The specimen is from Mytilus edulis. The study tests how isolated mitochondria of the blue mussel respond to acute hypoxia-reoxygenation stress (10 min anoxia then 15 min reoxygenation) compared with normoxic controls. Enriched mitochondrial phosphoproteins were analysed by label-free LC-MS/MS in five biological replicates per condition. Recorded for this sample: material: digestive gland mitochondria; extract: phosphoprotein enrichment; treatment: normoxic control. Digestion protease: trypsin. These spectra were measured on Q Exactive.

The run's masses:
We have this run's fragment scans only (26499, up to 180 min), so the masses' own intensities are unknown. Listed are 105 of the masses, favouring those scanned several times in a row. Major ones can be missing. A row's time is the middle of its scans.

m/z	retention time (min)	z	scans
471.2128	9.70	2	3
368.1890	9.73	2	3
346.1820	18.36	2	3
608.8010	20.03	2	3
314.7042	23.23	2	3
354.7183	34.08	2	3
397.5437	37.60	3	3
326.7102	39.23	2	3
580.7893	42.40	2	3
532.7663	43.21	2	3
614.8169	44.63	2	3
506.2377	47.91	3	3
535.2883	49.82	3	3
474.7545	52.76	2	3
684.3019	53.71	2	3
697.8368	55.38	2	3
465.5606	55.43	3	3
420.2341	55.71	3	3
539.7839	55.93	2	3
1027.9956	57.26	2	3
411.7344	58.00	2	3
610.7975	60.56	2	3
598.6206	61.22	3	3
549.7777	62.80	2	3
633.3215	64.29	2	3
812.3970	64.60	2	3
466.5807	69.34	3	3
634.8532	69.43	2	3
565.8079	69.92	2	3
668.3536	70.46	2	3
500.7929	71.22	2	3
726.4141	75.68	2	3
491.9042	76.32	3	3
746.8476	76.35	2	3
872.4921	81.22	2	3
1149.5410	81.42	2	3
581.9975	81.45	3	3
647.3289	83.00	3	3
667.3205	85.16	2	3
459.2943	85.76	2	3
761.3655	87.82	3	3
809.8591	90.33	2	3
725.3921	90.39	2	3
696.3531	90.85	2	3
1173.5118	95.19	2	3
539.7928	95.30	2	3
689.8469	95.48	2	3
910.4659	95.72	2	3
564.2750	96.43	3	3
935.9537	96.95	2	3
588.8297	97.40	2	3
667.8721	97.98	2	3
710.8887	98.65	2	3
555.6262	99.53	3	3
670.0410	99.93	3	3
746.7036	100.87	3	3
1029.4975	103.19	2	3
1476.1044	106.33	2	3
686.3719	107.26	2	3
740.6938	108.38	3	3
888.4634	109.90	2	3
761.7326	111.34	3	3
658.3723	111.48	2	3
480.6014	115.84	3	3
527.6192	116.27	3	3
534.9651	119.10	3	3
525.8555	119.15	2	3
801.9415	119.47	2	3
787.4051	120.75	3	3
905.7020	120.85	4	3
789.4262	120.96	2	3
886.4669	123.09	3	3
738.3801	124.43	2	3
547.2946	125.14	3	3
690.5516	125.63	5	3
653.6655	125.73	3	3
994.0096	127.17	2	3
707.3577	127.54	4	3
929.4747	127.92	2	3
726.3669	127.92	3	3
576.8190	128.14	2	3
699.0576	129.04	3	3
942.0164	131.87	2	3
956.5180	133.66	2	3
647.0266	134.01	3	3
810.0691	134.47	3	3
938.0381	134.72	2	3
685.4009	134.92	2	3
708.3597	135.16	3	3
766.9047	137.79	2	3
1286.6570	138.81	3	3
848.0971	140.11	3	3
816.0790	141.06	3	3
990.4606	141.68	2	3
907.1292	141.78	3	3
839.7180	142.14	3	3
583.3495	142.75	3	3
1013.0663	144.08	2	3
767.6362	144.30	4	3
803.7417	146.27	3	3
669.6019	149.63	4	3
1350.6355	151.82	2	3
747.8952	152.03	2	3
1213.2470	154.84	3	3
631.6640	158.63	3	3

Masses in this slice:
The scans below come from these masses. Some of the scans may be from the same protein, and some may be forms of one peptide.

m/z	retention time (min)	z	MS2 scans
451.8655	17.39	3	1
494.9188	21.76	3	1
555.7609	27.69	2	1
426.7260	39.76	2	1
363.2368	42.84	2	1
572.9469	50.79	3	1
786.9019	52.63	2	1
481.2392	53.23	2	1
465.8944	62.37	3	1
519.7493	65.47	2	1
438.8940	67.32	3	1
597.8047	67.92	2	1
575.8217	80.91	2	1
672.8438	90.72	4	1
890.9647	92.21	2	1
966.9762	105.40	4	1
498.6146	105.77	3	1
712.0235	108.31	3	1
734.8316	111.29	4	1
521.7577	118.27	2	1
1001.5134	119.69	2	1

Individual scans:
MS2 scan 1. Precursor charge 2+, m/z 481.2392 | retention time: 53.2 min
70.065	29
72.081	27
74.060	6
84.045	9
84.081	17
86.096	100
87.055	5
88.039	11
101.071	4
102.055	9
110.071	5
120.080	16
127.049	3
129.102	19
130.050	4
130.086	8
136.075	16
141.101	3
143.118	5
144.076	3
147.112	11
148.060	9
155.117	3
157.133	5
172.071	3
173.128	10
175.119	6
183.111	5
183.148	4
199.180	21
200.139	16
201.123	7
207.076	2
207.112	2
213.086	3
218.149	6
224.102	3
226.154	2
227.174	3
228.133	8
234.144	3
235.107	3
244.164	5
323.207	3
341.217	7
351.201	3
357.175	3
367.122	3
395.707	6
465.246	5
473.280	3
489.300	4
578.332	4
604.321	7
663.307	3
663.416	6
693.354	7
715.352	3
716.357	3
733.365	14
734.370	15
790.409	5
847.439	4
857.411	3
Best candidate: NGPDINGFK
ID confidence: secure
Alternative assignments: none close
Peak annotations:
mz,ion
70.065,P immonium
84.081,K-NH3 immonium
86.096,L/I immonium
87.055,a1
88.039,D immonium
120.080,F immonium
129.102,y1-H2O
130.086,y1-NH3
144.076,a2
147.112,y1
172.071,b2
351.201,y3
367.122,b4-NH3
395.707,y7^2
465.246,y4
578.332,y5
693.354,y6
790.409,y7
847.439,y8

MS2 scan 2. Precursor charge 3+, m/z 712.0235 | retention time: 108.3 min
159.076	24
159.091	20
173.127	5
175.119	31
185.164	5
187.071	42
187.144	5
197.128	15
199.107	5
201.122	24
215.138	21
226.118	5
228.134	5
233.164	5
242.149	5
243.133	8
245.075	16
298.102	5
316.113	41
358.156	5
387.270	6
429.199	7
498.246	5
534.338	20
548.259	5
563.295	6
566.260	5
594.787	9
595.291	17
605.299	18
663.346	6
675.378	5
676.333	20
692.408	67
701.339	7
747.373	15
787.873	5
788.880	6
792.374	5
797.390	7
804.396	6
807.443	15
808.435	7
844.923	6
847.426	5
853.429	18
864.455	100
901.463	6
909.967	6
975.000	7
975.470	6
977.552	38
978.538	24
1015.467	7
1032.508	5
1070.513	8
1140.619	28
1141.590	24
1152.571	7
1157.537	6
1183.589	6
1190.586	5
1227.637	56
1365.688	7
Best candidate: ADELLNNHSYLGDGTFLVR
ID confidence: secure
Alternative assignments: none close
Peak annotations:
mz,ion
159.076,a2
175.119,y1
187.071,b2
215.138,internal-EL-CO
228.134,internal-LN
243.133,internal-EL
245.075,internal-DE
298.102,b3-H2O
316.113,b3
387.270,y3
429.199,b4
534.338,y4
675.378,y6-NH3
692.408,y6
807.443,y7
844.923,y15-NH3^2
847.426,y8-NH3
853.429,y15^2
864.455,y8
901.463,y16-NH3^2
909.967,y16^2
977.552,y9
1140.619,y10
1157.537,b10
1227.637,y11

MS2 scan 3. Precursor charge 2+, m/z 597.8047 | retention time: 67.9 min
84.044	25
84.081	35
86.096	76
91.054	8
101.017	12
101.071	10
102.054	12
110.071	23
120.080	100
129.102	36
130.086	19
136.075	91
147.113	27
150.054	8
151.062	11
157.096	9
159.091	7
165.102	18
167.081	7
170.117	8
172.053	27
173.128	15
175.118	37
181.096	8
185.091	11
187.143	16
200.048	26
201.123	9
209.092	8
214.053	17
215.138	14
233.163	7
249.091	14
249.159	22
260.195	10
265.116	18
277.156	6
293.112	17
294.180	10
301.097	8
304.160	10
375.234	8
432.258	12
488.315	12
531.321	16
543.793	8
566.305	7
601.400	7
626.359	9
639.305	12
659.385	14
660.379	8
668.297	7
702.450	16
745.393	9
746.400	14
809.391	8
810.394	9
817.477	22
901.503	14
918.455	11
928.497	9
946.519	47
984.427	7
Best candidate: TM[Oxidation]EDTLLTVR
ID confidence: secure
Alternative assignments: none close
Peak annotations:
mz,ion
84.044,E-H2O immonium
86.096,L/I immonium
102.054,E immonium
175.118,y1
185.091,b2-CH4SO
249.091,b2
375.234,y3
488.315,y4
601.400,y5
702.450,y6
817.477,y7
946.519,y8

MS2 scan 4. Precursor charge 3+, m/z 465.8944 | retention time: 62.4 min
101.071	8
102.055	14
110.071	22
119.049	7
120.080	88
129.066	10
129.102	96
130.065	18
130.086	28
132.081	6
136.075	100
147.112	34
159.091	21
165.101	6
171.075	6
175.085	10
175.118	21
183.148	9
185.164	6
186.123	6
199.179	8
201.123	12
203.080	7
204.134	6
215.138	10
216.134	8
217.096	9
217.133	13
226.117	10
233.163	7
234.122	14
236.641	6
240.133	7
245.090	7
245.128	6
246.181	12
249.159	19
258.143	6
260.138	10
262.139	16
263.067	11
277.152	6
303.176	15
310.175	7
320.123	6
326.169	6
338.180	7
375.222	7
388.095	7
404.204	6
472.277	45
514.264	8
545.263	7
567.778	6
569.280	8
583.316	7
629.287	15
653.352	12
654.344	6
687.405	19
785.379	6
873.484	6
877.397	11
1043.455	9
Best candidate: NFC[Carbamidomethyl]TWSKPLDK
ID confidence: secure
Alternative assignments: none close
Peak annotations:
mz,ion
120.080,F immonium
129.102,y1-H2O
130.086,y1-NH3
147.112,y1
159.091,W immonium
234.122,a2
236.641,y4^2
245.090,b2-NH3
262.139,y2
326.169,internal-PLD
375.222,y3
472.277,y4
567.778,b9^2
687.405,y6
873.484,y7

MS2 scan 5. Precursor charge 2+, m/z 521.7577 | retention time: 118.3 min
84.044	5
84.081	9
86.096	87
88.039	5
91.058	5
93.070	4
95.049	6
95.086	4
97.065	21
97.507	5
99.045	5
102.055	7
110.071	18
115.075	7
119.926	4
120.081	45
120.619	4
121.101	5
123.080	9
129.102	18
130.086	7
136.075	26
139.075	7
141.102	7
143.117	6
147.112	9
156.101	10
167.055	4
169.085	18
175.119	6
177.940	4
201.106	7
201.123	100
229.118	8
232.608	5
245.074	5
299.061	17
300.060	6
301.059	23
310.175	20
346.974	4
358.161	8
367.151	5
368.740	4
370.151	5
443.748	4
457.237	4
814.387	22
Best candidate: DIEDLFYK
ID confidence: uncertain
Alternative assignments: none close
Peak annotations:
mz,ion
84.044,E-H2O immonium
84.081,K-NH3 immonium
86.096,L/I immonium
88.039,a1
102.055,E immonium
120.081,F immonium
129.102,y1-H2O
130.086,y1-NH3
136.075,Y immonium
147.112,y1
201.123,a2
229.118,b2
245.074,internal-ED
310.175,y2
358.161,b3
457.237,y3
814.387,y6

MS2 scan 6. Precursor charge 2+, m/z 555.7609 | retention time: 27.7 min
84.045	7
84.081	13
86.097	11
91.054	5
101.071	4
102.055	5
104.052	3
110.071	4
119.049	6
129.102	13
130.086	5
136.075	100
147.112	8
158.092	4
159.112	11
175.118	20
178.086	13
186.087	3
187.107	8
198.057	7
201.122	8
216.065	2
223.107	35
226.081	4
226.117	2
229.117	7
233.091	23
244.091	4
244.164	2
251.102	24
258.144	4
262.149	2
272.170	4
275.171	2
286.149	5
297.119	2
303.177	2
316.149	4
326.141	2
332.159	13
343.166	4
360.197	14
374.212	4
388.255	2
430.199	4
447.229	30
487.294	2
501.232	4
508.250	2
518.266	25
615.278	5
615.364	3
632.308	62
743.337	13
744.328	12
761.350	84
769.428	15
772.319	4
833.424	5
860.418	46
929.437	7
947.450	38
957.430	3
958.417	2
Best candidate: YSVENASGQR
ID confidence: secure
Alternative assignments: none close
Peak annotations:
mz,ion
84.045,E-H2O immonium
101.071,Q immonium
102.055,E immonium
136.075,Y immonium
158.092,y1-NH3
159.112,internal-SV-CO
175.118,y1
186.087,internal-NA
187.107,internal-SV
201.122,internal-VE-CO
223.107,a2
226.081,internal-EN-H2O
229.117,internal-VE
233.091,b2-H2O
244.091,internal-EN
251.102,b2
286.149,y2-NH3
303.177,y2
316.149,internal-SVE
332.159,b3-H2O
360.197,y3
430.199,y4-NH3
447.229,y4
518.266,y5
615.278,y6-NH3
632.308,y6
743.337,y7-H2O
744.328,y7-NH3
761.350,y7
860.418,y8
929.437,y9-H2O
947.450,y9

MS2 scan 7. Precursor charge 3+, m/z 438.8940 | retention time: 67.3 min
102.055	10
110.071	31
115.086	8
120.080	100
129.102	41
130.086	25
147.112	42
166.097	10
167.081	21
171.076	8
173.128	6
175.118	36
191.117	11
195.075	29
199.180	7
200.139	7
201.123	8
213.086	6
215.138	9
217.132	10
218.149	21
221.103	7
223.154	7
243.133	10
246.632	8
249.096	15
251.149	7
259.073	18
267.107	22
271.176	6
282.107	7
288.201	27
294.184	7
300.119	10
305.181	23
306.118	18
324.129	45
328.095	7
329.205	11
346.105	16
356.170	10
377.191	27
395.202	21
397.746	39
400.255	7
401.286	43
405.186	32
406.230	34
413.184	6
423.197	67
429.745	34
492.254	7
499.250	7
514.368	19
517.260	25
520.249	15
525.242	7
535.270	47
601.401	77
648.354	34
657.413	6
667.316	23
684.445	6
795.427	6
Best candidate: EHGVPFLETSAK
ID confidence: secure
Alternative assignments: none close
Peak annotations:
mz,ion
102.055,a1
110.071,H immonium
120.080,F immonium
129.102,y1-H2O
130.086,y1-NH3
147.112,y1
200.139,y2-H2O
201.123,y2-NH3
215.138,internal-LE-CO
218.149,y2
243.133,internal-LE
249.096,b2-H2O
267.107,b2
305.181,y3
306.118,b3-H2O
324.129,b3
395.202,a4
405.186,b4-H2O
406.230,y4
423.197,b4
492.254,a5
517.260,y5-H2O
520.249,b5
535.270,y5
648.354,y6
667.316,b6
795.427,y7

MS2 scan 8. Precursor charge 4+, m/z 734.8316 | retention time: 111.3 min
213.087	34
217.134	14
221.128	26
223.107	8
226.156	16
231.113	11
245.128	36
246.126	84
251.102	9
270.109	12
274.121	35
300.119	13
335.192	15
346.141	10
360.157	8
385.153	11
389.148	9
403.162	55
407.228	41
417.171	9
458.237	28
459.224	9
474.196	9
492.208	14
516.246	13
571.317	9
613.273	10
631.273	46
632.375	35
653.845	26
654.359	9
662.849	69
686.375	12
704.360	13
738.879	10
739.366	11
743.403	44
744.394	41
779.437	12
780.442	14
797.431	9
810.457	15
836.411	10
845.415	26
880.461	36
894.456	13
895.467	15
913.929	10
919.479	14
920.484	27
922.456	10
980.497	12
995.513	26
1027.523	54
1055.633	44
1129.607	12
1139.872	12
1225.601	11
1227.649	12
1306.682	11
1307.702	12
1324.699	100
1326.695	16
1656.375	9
Best candidate: C[Carbamidomethyl]IELDC[Carbamidomethyl]WDGPDSYPSIFHGHTLTSK picked at isotope +1
ID confidence: secure
Alternative assignments: none close
Peak annotations:
mz,ion
213.087,internal-PD
223.107,internal-SY-CO
246.126,a2
251.102,internal-SY
270.109,internal-DGP
274.121,b2
300.119,internal-PDS
335.192,y3
385.153,b3-H2O
389.148,internal-LDC[Carbamidomethyl]
403.162,b3
516.246,b4
613.273,b5-H2O
631.273,b5
653.845,y12-H2O^2
662.849,y12^2
686.375,y6
743.403,y7
744.394,y13^2
836.411,y15-H2O^2
845.415,y15^2
880.461,y8
913.929,y17-NH3^2
922.456,y17^2
1027.523,y9
1227.649,y11
1306.682,y12-H2O
1324.699,y12

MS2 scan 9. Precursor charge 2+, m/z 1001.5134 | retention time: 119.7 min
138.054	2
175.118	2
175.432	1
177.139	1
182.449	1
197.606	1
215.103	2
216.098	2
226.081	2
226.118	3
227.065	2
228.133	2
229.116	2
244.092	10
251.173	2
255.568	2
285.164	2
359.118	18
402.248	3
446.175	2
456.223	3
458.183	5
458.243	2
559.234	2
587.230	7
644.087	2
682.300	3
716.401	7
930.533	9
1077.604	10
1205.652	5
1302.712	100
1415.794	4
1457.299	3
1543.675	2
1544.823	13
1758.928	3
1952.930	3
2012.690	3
Best candidate: NEDVELPQFTITNVNIR
ID confidence: secure
Alternative assignments: none close
Peak annotations:
mz,ion
175.118,y1
215.103,internal-DV
216.098,a2
226.081,b2-H2O
226.118,internal-PQ
227.065,b2-NH3
228.133,internal-NI
229.116,internal-VE
244.092,b2
359.118,b3
402.248,y3
458.183,b4
559.234,a5
587.230,b5
682.300,b6-H2O
716.401,y6
930.533,y8
1077.604,y9
1205.652,y10
1302.712,y11
1415.794,y12
1544.823,y13
1758.928,y15

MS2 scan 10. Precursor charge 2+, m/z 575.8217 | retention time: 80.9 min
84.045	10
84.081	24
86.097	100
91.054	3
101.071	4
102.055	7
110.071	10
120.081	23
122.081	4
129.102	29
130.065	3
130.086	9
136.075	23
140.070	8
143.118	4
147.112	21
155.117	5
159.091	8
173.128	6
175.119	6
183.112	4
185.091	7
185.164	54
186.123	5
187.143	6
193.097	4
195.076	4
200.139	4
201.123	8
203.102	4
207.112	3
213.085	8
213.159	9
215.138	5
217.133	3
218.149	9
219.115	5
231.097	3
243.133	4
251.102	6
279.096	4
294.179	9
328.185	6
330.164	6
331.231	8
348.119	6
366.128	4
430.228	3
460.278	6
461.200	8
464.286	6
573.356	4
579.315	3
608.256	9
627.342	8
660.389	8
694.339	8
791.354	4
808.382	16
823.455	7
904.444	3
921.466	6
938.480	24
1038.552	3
Best candidate: LVDYSIEIAK
ID confidence: secure
Alternative assignments: none close
Peak annotations:
mz,ion
84.045,E-H2O immonium
84.081,K-NH3 immonium
86.097,L/I immonium
102.055,E immonium
129.102,y1-H2O
130.086,y1-NH3
136.075,Y immonium
147.112,y1
185.164,a2
200.139,y2-H2O
201.123,y2-NH3
213.159,b2
215.138,internal-IE-CO
218.149,y2
243.133,internal-IE
251.102,internal-YS
279.096,internal-DY
328.185,b3
330.164,internal-SIE
331.231,y3
348.119,internal-DYS-H2O
366.128,internal-DYS
460.278,y4
573.356,y5
660.389,y6
823.455,y7
938.480,y8

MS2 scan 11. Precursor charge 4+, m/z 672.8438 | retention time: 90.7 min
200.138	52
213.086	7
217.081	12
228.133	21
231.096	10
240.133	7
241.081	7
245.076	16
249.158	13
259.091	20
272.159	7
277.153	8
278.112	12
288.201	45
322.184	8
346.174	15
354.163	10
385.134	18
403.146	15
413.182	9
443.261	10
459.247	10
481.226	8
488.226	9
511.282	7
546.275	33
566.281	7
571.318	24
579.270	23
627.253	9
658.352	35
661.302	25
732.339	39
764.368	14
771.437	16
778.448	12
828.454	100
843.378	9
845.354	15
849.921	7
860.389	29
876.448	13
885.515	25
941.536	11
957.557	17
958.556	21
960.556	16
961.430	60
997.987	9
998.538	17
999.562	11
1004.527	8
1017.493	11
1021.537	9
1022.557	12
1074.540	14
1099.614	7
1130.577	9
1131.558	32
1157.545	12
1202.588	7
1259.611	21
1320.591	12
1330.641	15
Best candidate: NLGGYLDQKPSALAGAGITQADSHFR picked at isotope +1
ID confidence: probable
Alternative assignments: none close
Peak annotations:
mz,ion
200.138,a2
228.133,b2
272.159,internal-SAL
278.112,internal-GGY
322.184,y2
459.247,y3
481.226,y8^2
546.275,y4
566.281,y10^2
661.302,y5
732.339,y6
843.378,y7-NH3
849.921,y17^2
860.389,y7
961.430,y8
1074.540,y9
1131.558,y10
1202.588,y11
1259.611,y12
1330.641,y13

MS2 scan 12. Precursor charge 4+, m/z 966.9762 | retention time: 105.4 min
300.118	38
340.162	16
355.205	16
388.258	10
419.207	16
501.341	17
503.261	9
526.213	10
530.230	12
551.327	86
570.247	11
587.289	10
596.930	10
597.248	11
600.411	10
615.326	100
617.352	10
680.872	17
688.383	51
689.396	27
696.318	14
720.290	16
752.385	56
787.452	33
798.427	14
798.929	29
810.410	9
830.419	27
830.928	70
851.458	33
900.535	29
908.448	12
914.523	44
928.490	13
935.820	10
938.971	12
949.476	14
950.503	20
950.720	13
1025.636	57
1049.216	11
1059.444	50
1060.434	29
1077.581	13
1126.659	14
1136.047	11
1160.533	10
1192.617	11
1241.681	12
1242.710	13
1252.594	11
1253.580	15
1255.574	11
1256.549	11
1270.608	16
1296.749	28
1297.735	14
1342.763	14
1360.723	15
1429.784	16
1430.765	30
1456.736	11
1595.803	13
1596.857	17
Best candidate: not identified

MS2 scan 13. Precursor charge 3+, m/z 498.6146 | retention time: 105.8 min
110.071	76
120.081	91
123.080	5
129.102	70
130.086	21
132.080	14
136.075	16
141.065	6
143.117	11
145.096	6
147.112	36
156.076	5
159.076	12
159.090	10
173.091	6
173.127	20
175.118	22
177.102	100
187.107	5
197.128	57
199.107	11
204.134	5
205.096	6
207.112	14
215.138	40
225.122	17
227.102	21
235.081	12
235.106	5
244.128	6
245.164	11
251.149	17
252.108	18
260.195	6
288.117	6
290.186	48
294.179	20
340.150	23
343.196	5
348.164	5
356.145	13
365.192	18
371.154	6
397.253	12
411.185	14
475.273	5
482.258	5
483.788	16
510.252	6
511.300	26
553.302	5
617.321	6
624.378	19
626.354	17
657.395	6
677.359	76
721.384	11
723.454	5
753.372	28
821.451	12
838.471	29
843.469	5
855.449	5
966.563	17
Best candidate: ELDAVKDVLNHLK
ID confidence: secure
Alternative assignments: none close
Peak annotations:
mz,ion
110.071,H immonium
129.102,y1-H2O
130.086,y1-NH3
147.112,y1
215.138,a2
225.122,b2-H2O
260.195,y2
340.150,b3-H2O
343.196,internal-VKD
365.192,internal-LNH
397.253,y3
411.185,b4-H2O
475.273,y8-NH3^2
483.788,y8^2
510.252,b5-H2O
511.300,y4
624.378,y5
626.354,y11^2
723.454,y6
753.372,b7-H2O
821.451,y7-NH3
838.471,y7
966.563,y8

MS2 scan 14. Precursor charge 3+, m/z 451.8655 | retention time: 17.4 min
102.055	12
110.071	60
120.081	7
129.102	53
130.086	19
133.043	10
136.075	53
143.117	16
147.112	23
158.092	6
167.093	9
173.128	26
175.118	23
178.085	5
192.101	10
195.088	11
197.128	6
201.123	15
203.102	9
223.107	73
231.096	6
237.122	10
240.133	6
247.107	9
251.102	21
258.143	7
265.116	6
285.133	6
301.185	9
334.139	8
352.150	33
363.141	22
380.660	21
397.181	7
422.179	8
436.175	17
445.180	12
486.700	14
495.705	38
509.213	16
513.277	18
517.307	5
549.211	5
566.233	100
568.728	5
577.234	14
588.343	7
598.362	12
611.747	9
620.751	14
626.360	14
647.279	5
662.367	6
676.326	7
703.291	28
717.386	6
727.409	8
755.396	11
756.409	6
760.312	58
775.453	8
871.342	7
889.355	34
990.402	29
Best candidate: ISYTEGHGSSC[Carbamidomethyl]R
ID confidence: secure
Alternative assignments: none close
Peak annotations:
mz,ion
102.055,E immonium
110.071,H immonium
133.043,C(cam) immonium
136.075,Y immonium
158.092,y1-NH3
167.093,internal-GH-CO
173.128,a2
175.118,y1
195.088,internal-GH
201.123,b2
203.102,internal-TE-CO
223.107,internal-SY-CO
231.096,internal-TE
237.122,internal-YT-CO
247.107,internal-YT-H2O
251.102,internal-SY
265.116,internal-YT
352.150,y6^2
380.660,y7^2
422.179,y3
436.175,y8-H2O^2
445.180,y8^2
486.700,y9-H2O^2
495.705,y9^2
509.213,y4
549.211,y5-NH3
566.233,y5
568.728,y10-NH3^2
577.234,y10^2
611.747,y11-H2O^2
620.751,y11^2
703.291,y6
760.312,y7
871.342,y8-H2O
889.355,y8
990.402,y9

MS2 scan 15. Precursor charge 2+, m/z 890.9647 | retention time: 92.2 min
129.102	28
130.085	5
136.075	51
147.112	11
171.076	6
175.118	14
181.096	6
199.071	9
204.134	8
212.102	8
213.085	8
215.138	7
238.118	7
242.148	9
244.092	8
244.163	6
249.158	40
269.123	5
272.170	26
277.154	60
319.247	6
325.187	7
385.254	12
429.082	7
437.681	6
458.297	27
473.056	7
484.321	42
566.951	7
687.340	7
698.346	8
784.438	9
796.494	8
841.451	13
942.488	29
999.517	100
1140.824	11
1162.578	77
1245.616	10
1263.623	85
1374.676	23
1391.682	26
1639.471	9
Best candidate: LYLQTYGTGNADVLPR
ID confidence: secure
Alternative assignments: none close
Peak annotations:
mz,ion
136.075,Y immonium
175.118,y1
242.148,internal-LQ
249.158,a2
272.170,y2
277.154,b2
385.254,y3
484.321,y4
687.340,y13-H2O^2
841.451,y8
942.488,y9
999.517,y10
1162.578,y11
1245.616,y12-H2O
1263.623,y12
1391.682,y13

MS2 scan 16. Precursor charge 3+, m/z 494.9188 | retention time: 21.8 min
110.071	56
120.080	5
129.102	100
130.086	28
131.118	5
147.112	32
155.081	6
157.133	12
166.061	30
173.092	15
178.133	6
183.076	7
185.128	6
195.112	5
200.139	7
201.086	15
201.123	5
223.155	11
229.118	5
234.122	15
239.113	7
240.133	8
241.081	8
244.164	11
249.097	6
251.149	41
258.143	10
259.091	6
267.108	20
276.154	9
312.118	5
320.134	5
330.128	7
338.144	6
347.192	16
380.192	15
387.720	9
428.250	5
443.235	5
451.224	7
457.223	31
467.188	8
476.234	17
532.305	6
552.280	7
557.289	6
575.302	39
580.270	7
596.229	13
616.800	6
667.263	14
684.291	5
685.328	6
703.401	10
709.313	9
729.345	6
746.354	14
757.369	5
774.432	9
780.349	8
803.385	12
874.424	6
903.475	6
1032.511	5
Best candidate: KENSYSALQIDSK
ID confidence: probable
Alternative assignments: none close
Peak annotations:
mz,ion
129.102,y1-H2O
130.086,y1-NH3
147.112,y1
240.133,b2-H2O
258.143,b2
387.720,y7^2
703.401,y6
709.313,b6
774.432,y7
780.349,b7

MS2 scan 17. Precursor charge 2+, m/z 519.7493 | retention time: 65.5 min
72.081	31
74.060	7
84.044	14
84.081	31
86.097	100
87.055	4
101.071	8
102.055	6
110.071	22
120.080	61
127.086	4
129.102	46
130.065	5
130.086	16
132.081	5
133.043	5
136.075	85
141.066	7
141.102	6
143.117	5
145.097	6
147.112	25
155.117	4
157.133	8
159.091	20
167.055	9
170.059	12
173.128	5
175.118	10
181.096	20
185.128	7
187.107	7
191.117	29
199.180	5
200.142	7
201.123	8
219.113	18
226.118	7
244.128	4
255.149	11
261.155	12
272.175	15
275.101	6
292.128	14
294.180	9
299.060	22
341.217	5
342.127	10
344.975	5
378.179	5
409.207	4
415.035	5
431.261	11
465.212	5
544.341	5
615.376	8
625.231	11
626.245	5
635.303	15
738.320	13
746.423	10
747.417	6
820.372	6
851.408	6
Best candidate: WLIC[Carbamidomethyl]SC[Carbamidomethyl]AK picked at isotope +1
ID confidence: probable
Alternative assignments: none close
Peak annotations:
mz,ion
84.081,K-NH3 immonium
86.097,L/I immonium
129.102,y1-H2O
130.086,y1-NH3
133.043,C(cam) immonium
147.112,y1
159.091,W immonium
201.123,y2-NH3
272.175,a2
378.179,y3
465.212,y4
625.231,y5
738.320,y6
851.408,y7

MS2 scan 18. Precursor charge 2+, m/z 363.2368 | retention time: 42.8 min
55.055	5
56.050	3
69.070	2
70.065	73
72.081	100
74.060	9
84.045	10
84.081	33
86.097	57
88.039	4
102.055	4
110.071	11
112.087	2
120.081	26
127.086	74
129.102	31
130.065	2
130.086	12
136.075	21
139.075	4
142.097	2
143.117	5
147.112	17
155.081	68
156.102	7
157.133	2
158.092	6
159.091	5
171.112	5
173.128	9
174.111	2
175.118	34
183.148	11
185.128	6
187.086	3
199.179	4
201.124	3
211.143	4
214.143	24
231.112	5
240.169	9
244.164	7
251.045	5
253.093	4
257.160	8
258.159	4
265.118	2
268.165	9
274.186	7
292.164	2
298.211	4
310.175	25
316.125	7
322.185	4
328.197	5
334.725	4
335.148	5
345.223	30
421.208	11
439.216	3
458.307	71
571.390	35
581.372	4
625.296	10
Best candidate: GPIIAVR
ID confidence: outside chance
Alternative assignments: GPLLAVR - outside chance; GPLIAVR - outside chance
Peak annotations (best match):
mz,ion
70.065,P immonium
72.081,V immonium
86.097,L/I immonium
112.087,R-NH3 immonium
127.086,a2
143.117,internal-AV-CO
155.081,b2
157.133,internal-IA-CO
158.092,y1-NH3
171.112,internal-AV
175.118,y1
183.148,internal-PI-CO
185.128,internal-IA
211.143,internal-PI
240.169,a3
257.160,y2-NH3
268.165,b3
274.186,y2
298.211,internal-IIA
328.197,y3-NH3
334.725,y6^2
345.223,y3
458.307,y4
571.390,y5

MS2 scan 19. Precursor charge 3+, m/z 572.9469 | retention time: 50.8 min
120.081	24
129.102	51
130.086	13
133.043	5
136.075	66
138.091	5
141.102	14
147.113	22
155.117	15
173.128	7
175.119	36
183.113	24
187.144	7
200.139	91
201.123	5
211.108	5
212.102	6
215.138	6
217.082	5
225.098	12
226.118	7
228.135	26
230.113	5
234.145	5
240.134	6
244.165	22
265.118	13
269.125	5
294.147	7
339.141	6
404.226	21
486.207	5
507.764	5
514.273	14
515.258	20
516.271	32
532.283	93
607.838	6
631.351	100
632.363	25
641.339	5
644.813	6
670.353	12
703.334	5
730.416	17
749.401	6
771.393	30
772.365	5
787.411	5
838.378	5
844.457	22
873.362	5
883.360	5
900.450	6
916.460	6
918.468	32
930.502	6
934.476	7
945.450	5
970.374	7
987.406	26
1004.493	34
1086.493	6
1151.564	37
Best candidate: NLNSHFC[Carbamidomethyl]NVVQTQR
ID confidence: secure
Alternative assignments: none close
Peak annotations:
mz,ion
120.081,F immonium
133.043,C(cam) immonium
175.119,y1
200.139,a2
211.108,b2-NH3
212.102,internal-QT-H2O
225.098,internal-SH
228.135,b2
230.113,internal-QT
339.141,internal-NSH
404.226,y3
486.207,internal-NSHF
514.273,y4-H2O
515.258,y4-NH3
532.283,y4
631.351,y5
644.813,y10^2
730.416,y6
844.457,y7
873.362,b7
970.374,b8-NH3
987.406,b8
1004.493,y8
1086.493,b9
1151.564,y9

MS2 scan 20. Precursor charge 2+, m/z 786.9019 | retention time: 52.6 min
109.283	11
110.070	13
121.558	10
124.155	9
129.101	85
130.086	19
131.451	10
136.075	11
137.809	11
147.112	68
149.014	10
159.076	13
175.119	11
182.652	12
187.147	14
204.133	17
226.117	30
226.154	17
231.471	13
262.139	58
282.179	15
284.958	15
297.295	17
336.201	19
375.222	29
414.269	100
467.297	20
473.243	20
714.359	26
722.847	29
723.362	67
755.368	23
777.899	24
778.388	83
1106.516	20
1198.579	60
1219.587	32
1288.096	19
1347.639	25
Best candidate: KPQLC[Carbamidomethyl]NGLATDIDK
ID confidence: secure
Alternative assignments: none close
Peak annotations:
mz,ion
129.101,y1-H2O
130.086,y1-NH3
147.112,y1
226.117,internal-PQ
226.154,b2
262.139,y2
336.201,b3-H2O
375.222,y3
467.297,b4
714.359,y13-NH3^2
722.847,y13^2
723.362,b6-H2O
777.899,precursor-H2O^2
778.388,precursor-NH3^2
1106.516,y10
1198.579,b11
1219.587,y11
1347.639,y12

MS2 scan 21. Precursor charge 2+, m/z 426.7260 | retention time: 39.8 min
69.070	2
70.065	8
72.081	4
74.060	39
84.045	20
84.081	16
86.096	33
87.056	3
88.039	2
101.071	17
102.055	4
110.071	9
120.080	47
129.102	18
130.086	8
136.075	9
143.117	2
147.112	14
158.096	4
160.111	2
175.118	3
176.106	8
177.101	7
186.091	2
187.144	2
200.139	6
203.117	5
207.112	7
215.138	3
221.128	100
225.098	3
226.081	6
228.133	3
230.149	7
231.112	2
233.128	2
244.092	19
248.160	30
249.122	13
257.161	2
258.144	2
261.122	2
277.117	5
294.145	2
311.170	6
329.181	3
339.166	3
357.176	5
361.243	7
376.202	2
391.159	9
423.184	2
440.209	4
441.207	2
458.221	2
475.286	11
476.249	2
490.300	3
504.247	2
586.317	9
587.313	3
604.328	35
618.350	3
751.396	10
Best candidate: TFENITK
ID confidence: secure
Alternative assignments: none close
Peak annotations:
mz,ion
74.060,a1
84.045,E-H2O immonium
84.081,K-NH3 immonium
86.096,L/I immonium
87.056,N immonium
102.055,E immonium
120.080,F immonium
129.102,y1-H2O
130.086,y1-NH3
147.112,y1
187.144,internal-IT-CO
200.139,internal-NI-CO
215.138,internal-IT
221.128,a2
226.081,internal-EN-H2O
228.133,internal-NI
230.149,y2-H2O
231.112,b2-H2O
244.092,internal-EN
248.160,y2
249.122,b2
277.117,internal-FE
311.170,internal-NIT-H2O
329.181,internal-NIT
339.166,internal-ENI-H2O
357.176,internal-ENI
361.243,y3
376.202,y6^2
391.159,internal-FEN
458.221,internal-ENIT
475.286,y4
504.247,internal-FENI
586.317,y5-H2O
604.328,y5
751.396,y6

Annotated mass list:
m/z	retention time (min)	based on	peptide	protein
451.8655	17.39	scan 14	ISYTEGHGSSC[Carbamidomethyl]R	Uncharacterized protein (A0A8S3PM81)
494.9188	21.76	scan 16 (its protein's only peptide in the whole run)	KENSYSALQIDSK	Uncharacterized protein (A0A8S3UCM7) (rests on one peptide)
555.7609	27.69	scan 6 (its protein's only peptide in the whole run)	YSVENASGQR	Phospholipid scramblase (A0A8S3U189) (rests on one peptide)
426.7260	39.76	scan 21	TFENITK	RAB10 (A0A8S3SSB2)
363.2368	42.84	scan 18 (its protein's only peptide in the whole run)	GPIIAVR (I or L uncertain)	Uncharacterized protein (A0A8S3SB71) (rests on one peptide)
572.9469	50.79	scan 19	NLNSHFC[Carbamidomethyl]NVVQTQR	ARFIP (A0A8S3TXL7)
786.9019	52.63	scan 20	KPQLC[Carbamidomethyl]NGLATDIDK	Uncharacterized protein (A0A8S3PM81)
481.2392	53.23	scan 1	NGPDINGFK	Uncharacterized protein (A0A8S3PM81)
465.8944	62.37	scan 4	NFC[Carbamidomethyl]TWSKPLDK	Uncharacterized protein (A0A8S3PM81)
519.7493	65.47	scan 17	WLIC[Carbamidomethyl]SC[Carbamidomethyl]AK picked at isotope +1	Uncharacterized protein (A0A8S3PM81)
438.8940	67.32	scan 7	EHGVPFLETSAK	RAB10 (A0A8S3SSB2)
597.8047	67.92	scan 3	TM[Oxidation]EDTLLTVR	ARFIP (A0A8S3TXL7)
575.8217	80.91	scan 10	LVDYSIEIAK	Uncharacterized protein (A0A8S3PM81)
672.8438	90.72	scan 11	NLGGYLDQKPSALAGAGITQADSHFR picked at isotope +1	Uncharacterized protein (A0A8S3SC85)
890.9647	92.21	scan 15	LYLQTYGTGNADVLPR	Uncharacterized protein (A0A8S3PM81)
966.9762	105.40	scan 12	unlabelled	-
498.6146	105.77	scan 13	ELDAVKDVLNHLK	Uncharacterized protein (A0A8S3SC85)
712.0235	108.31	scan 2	ADELLNNHSYLGDGTFLVR	Phosphoinositide phospholipase C (A0A8S3U4V6)
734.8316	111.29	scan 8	C[Carbamidomethyl]IELDC[Carbamidomethyl]WDGPDSYPSIFHGHTLTSK picked at isotope +1	Phosphoinositide phospholipase C (A0A8S3U4V6)
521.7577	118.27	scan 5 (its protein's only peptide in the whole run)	DIEDLFYK (uncertain)	SFRS1 (A0A8S3Q429), if the peptide is right (rests on one peptide)
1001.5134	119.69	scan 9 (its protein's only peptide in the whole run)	NEDVELPQFTITNVNIR	GLRA2 (A0A8S3TN32) (rests on one peptide)

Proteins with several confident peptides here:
- Scans 1, 4, 10, 14, 15, 17 and 20: 7 peptides of Uncharacterized protein (MEDL_405, A0A8S3PM81). These scans cover residues 44-52, 174-184, 322-329, 336-351, 517-526, 712-725 and 847-858 of its 1079 residues.
- Scans 2 and 8: 2 peptides of Phosphoinositide phospholipase C (MEDL_50967, A0A8S3U4V6). These scans cover residues 327-351 and 535-553 of its 982 residues.
- Scans 3 and 19: 2 peptides of ARFIP (MEDL_46172, A0A8S3TXL7). These scans cover residues 188-201 and 256-265 of its 379 residues.
- Scans 7 and 21: 2 peptides of RAB10 (MEDL_33036, A0A8S3SSB2). These scans cover residues 96-102 and 143-154 of its 199 residues.
- Scans 11 and 13: 2 peptides of Uncharacterized protein (MEDL_28422, A0A8S3SC85). These scans cover residues 471-509 of its 589 residues.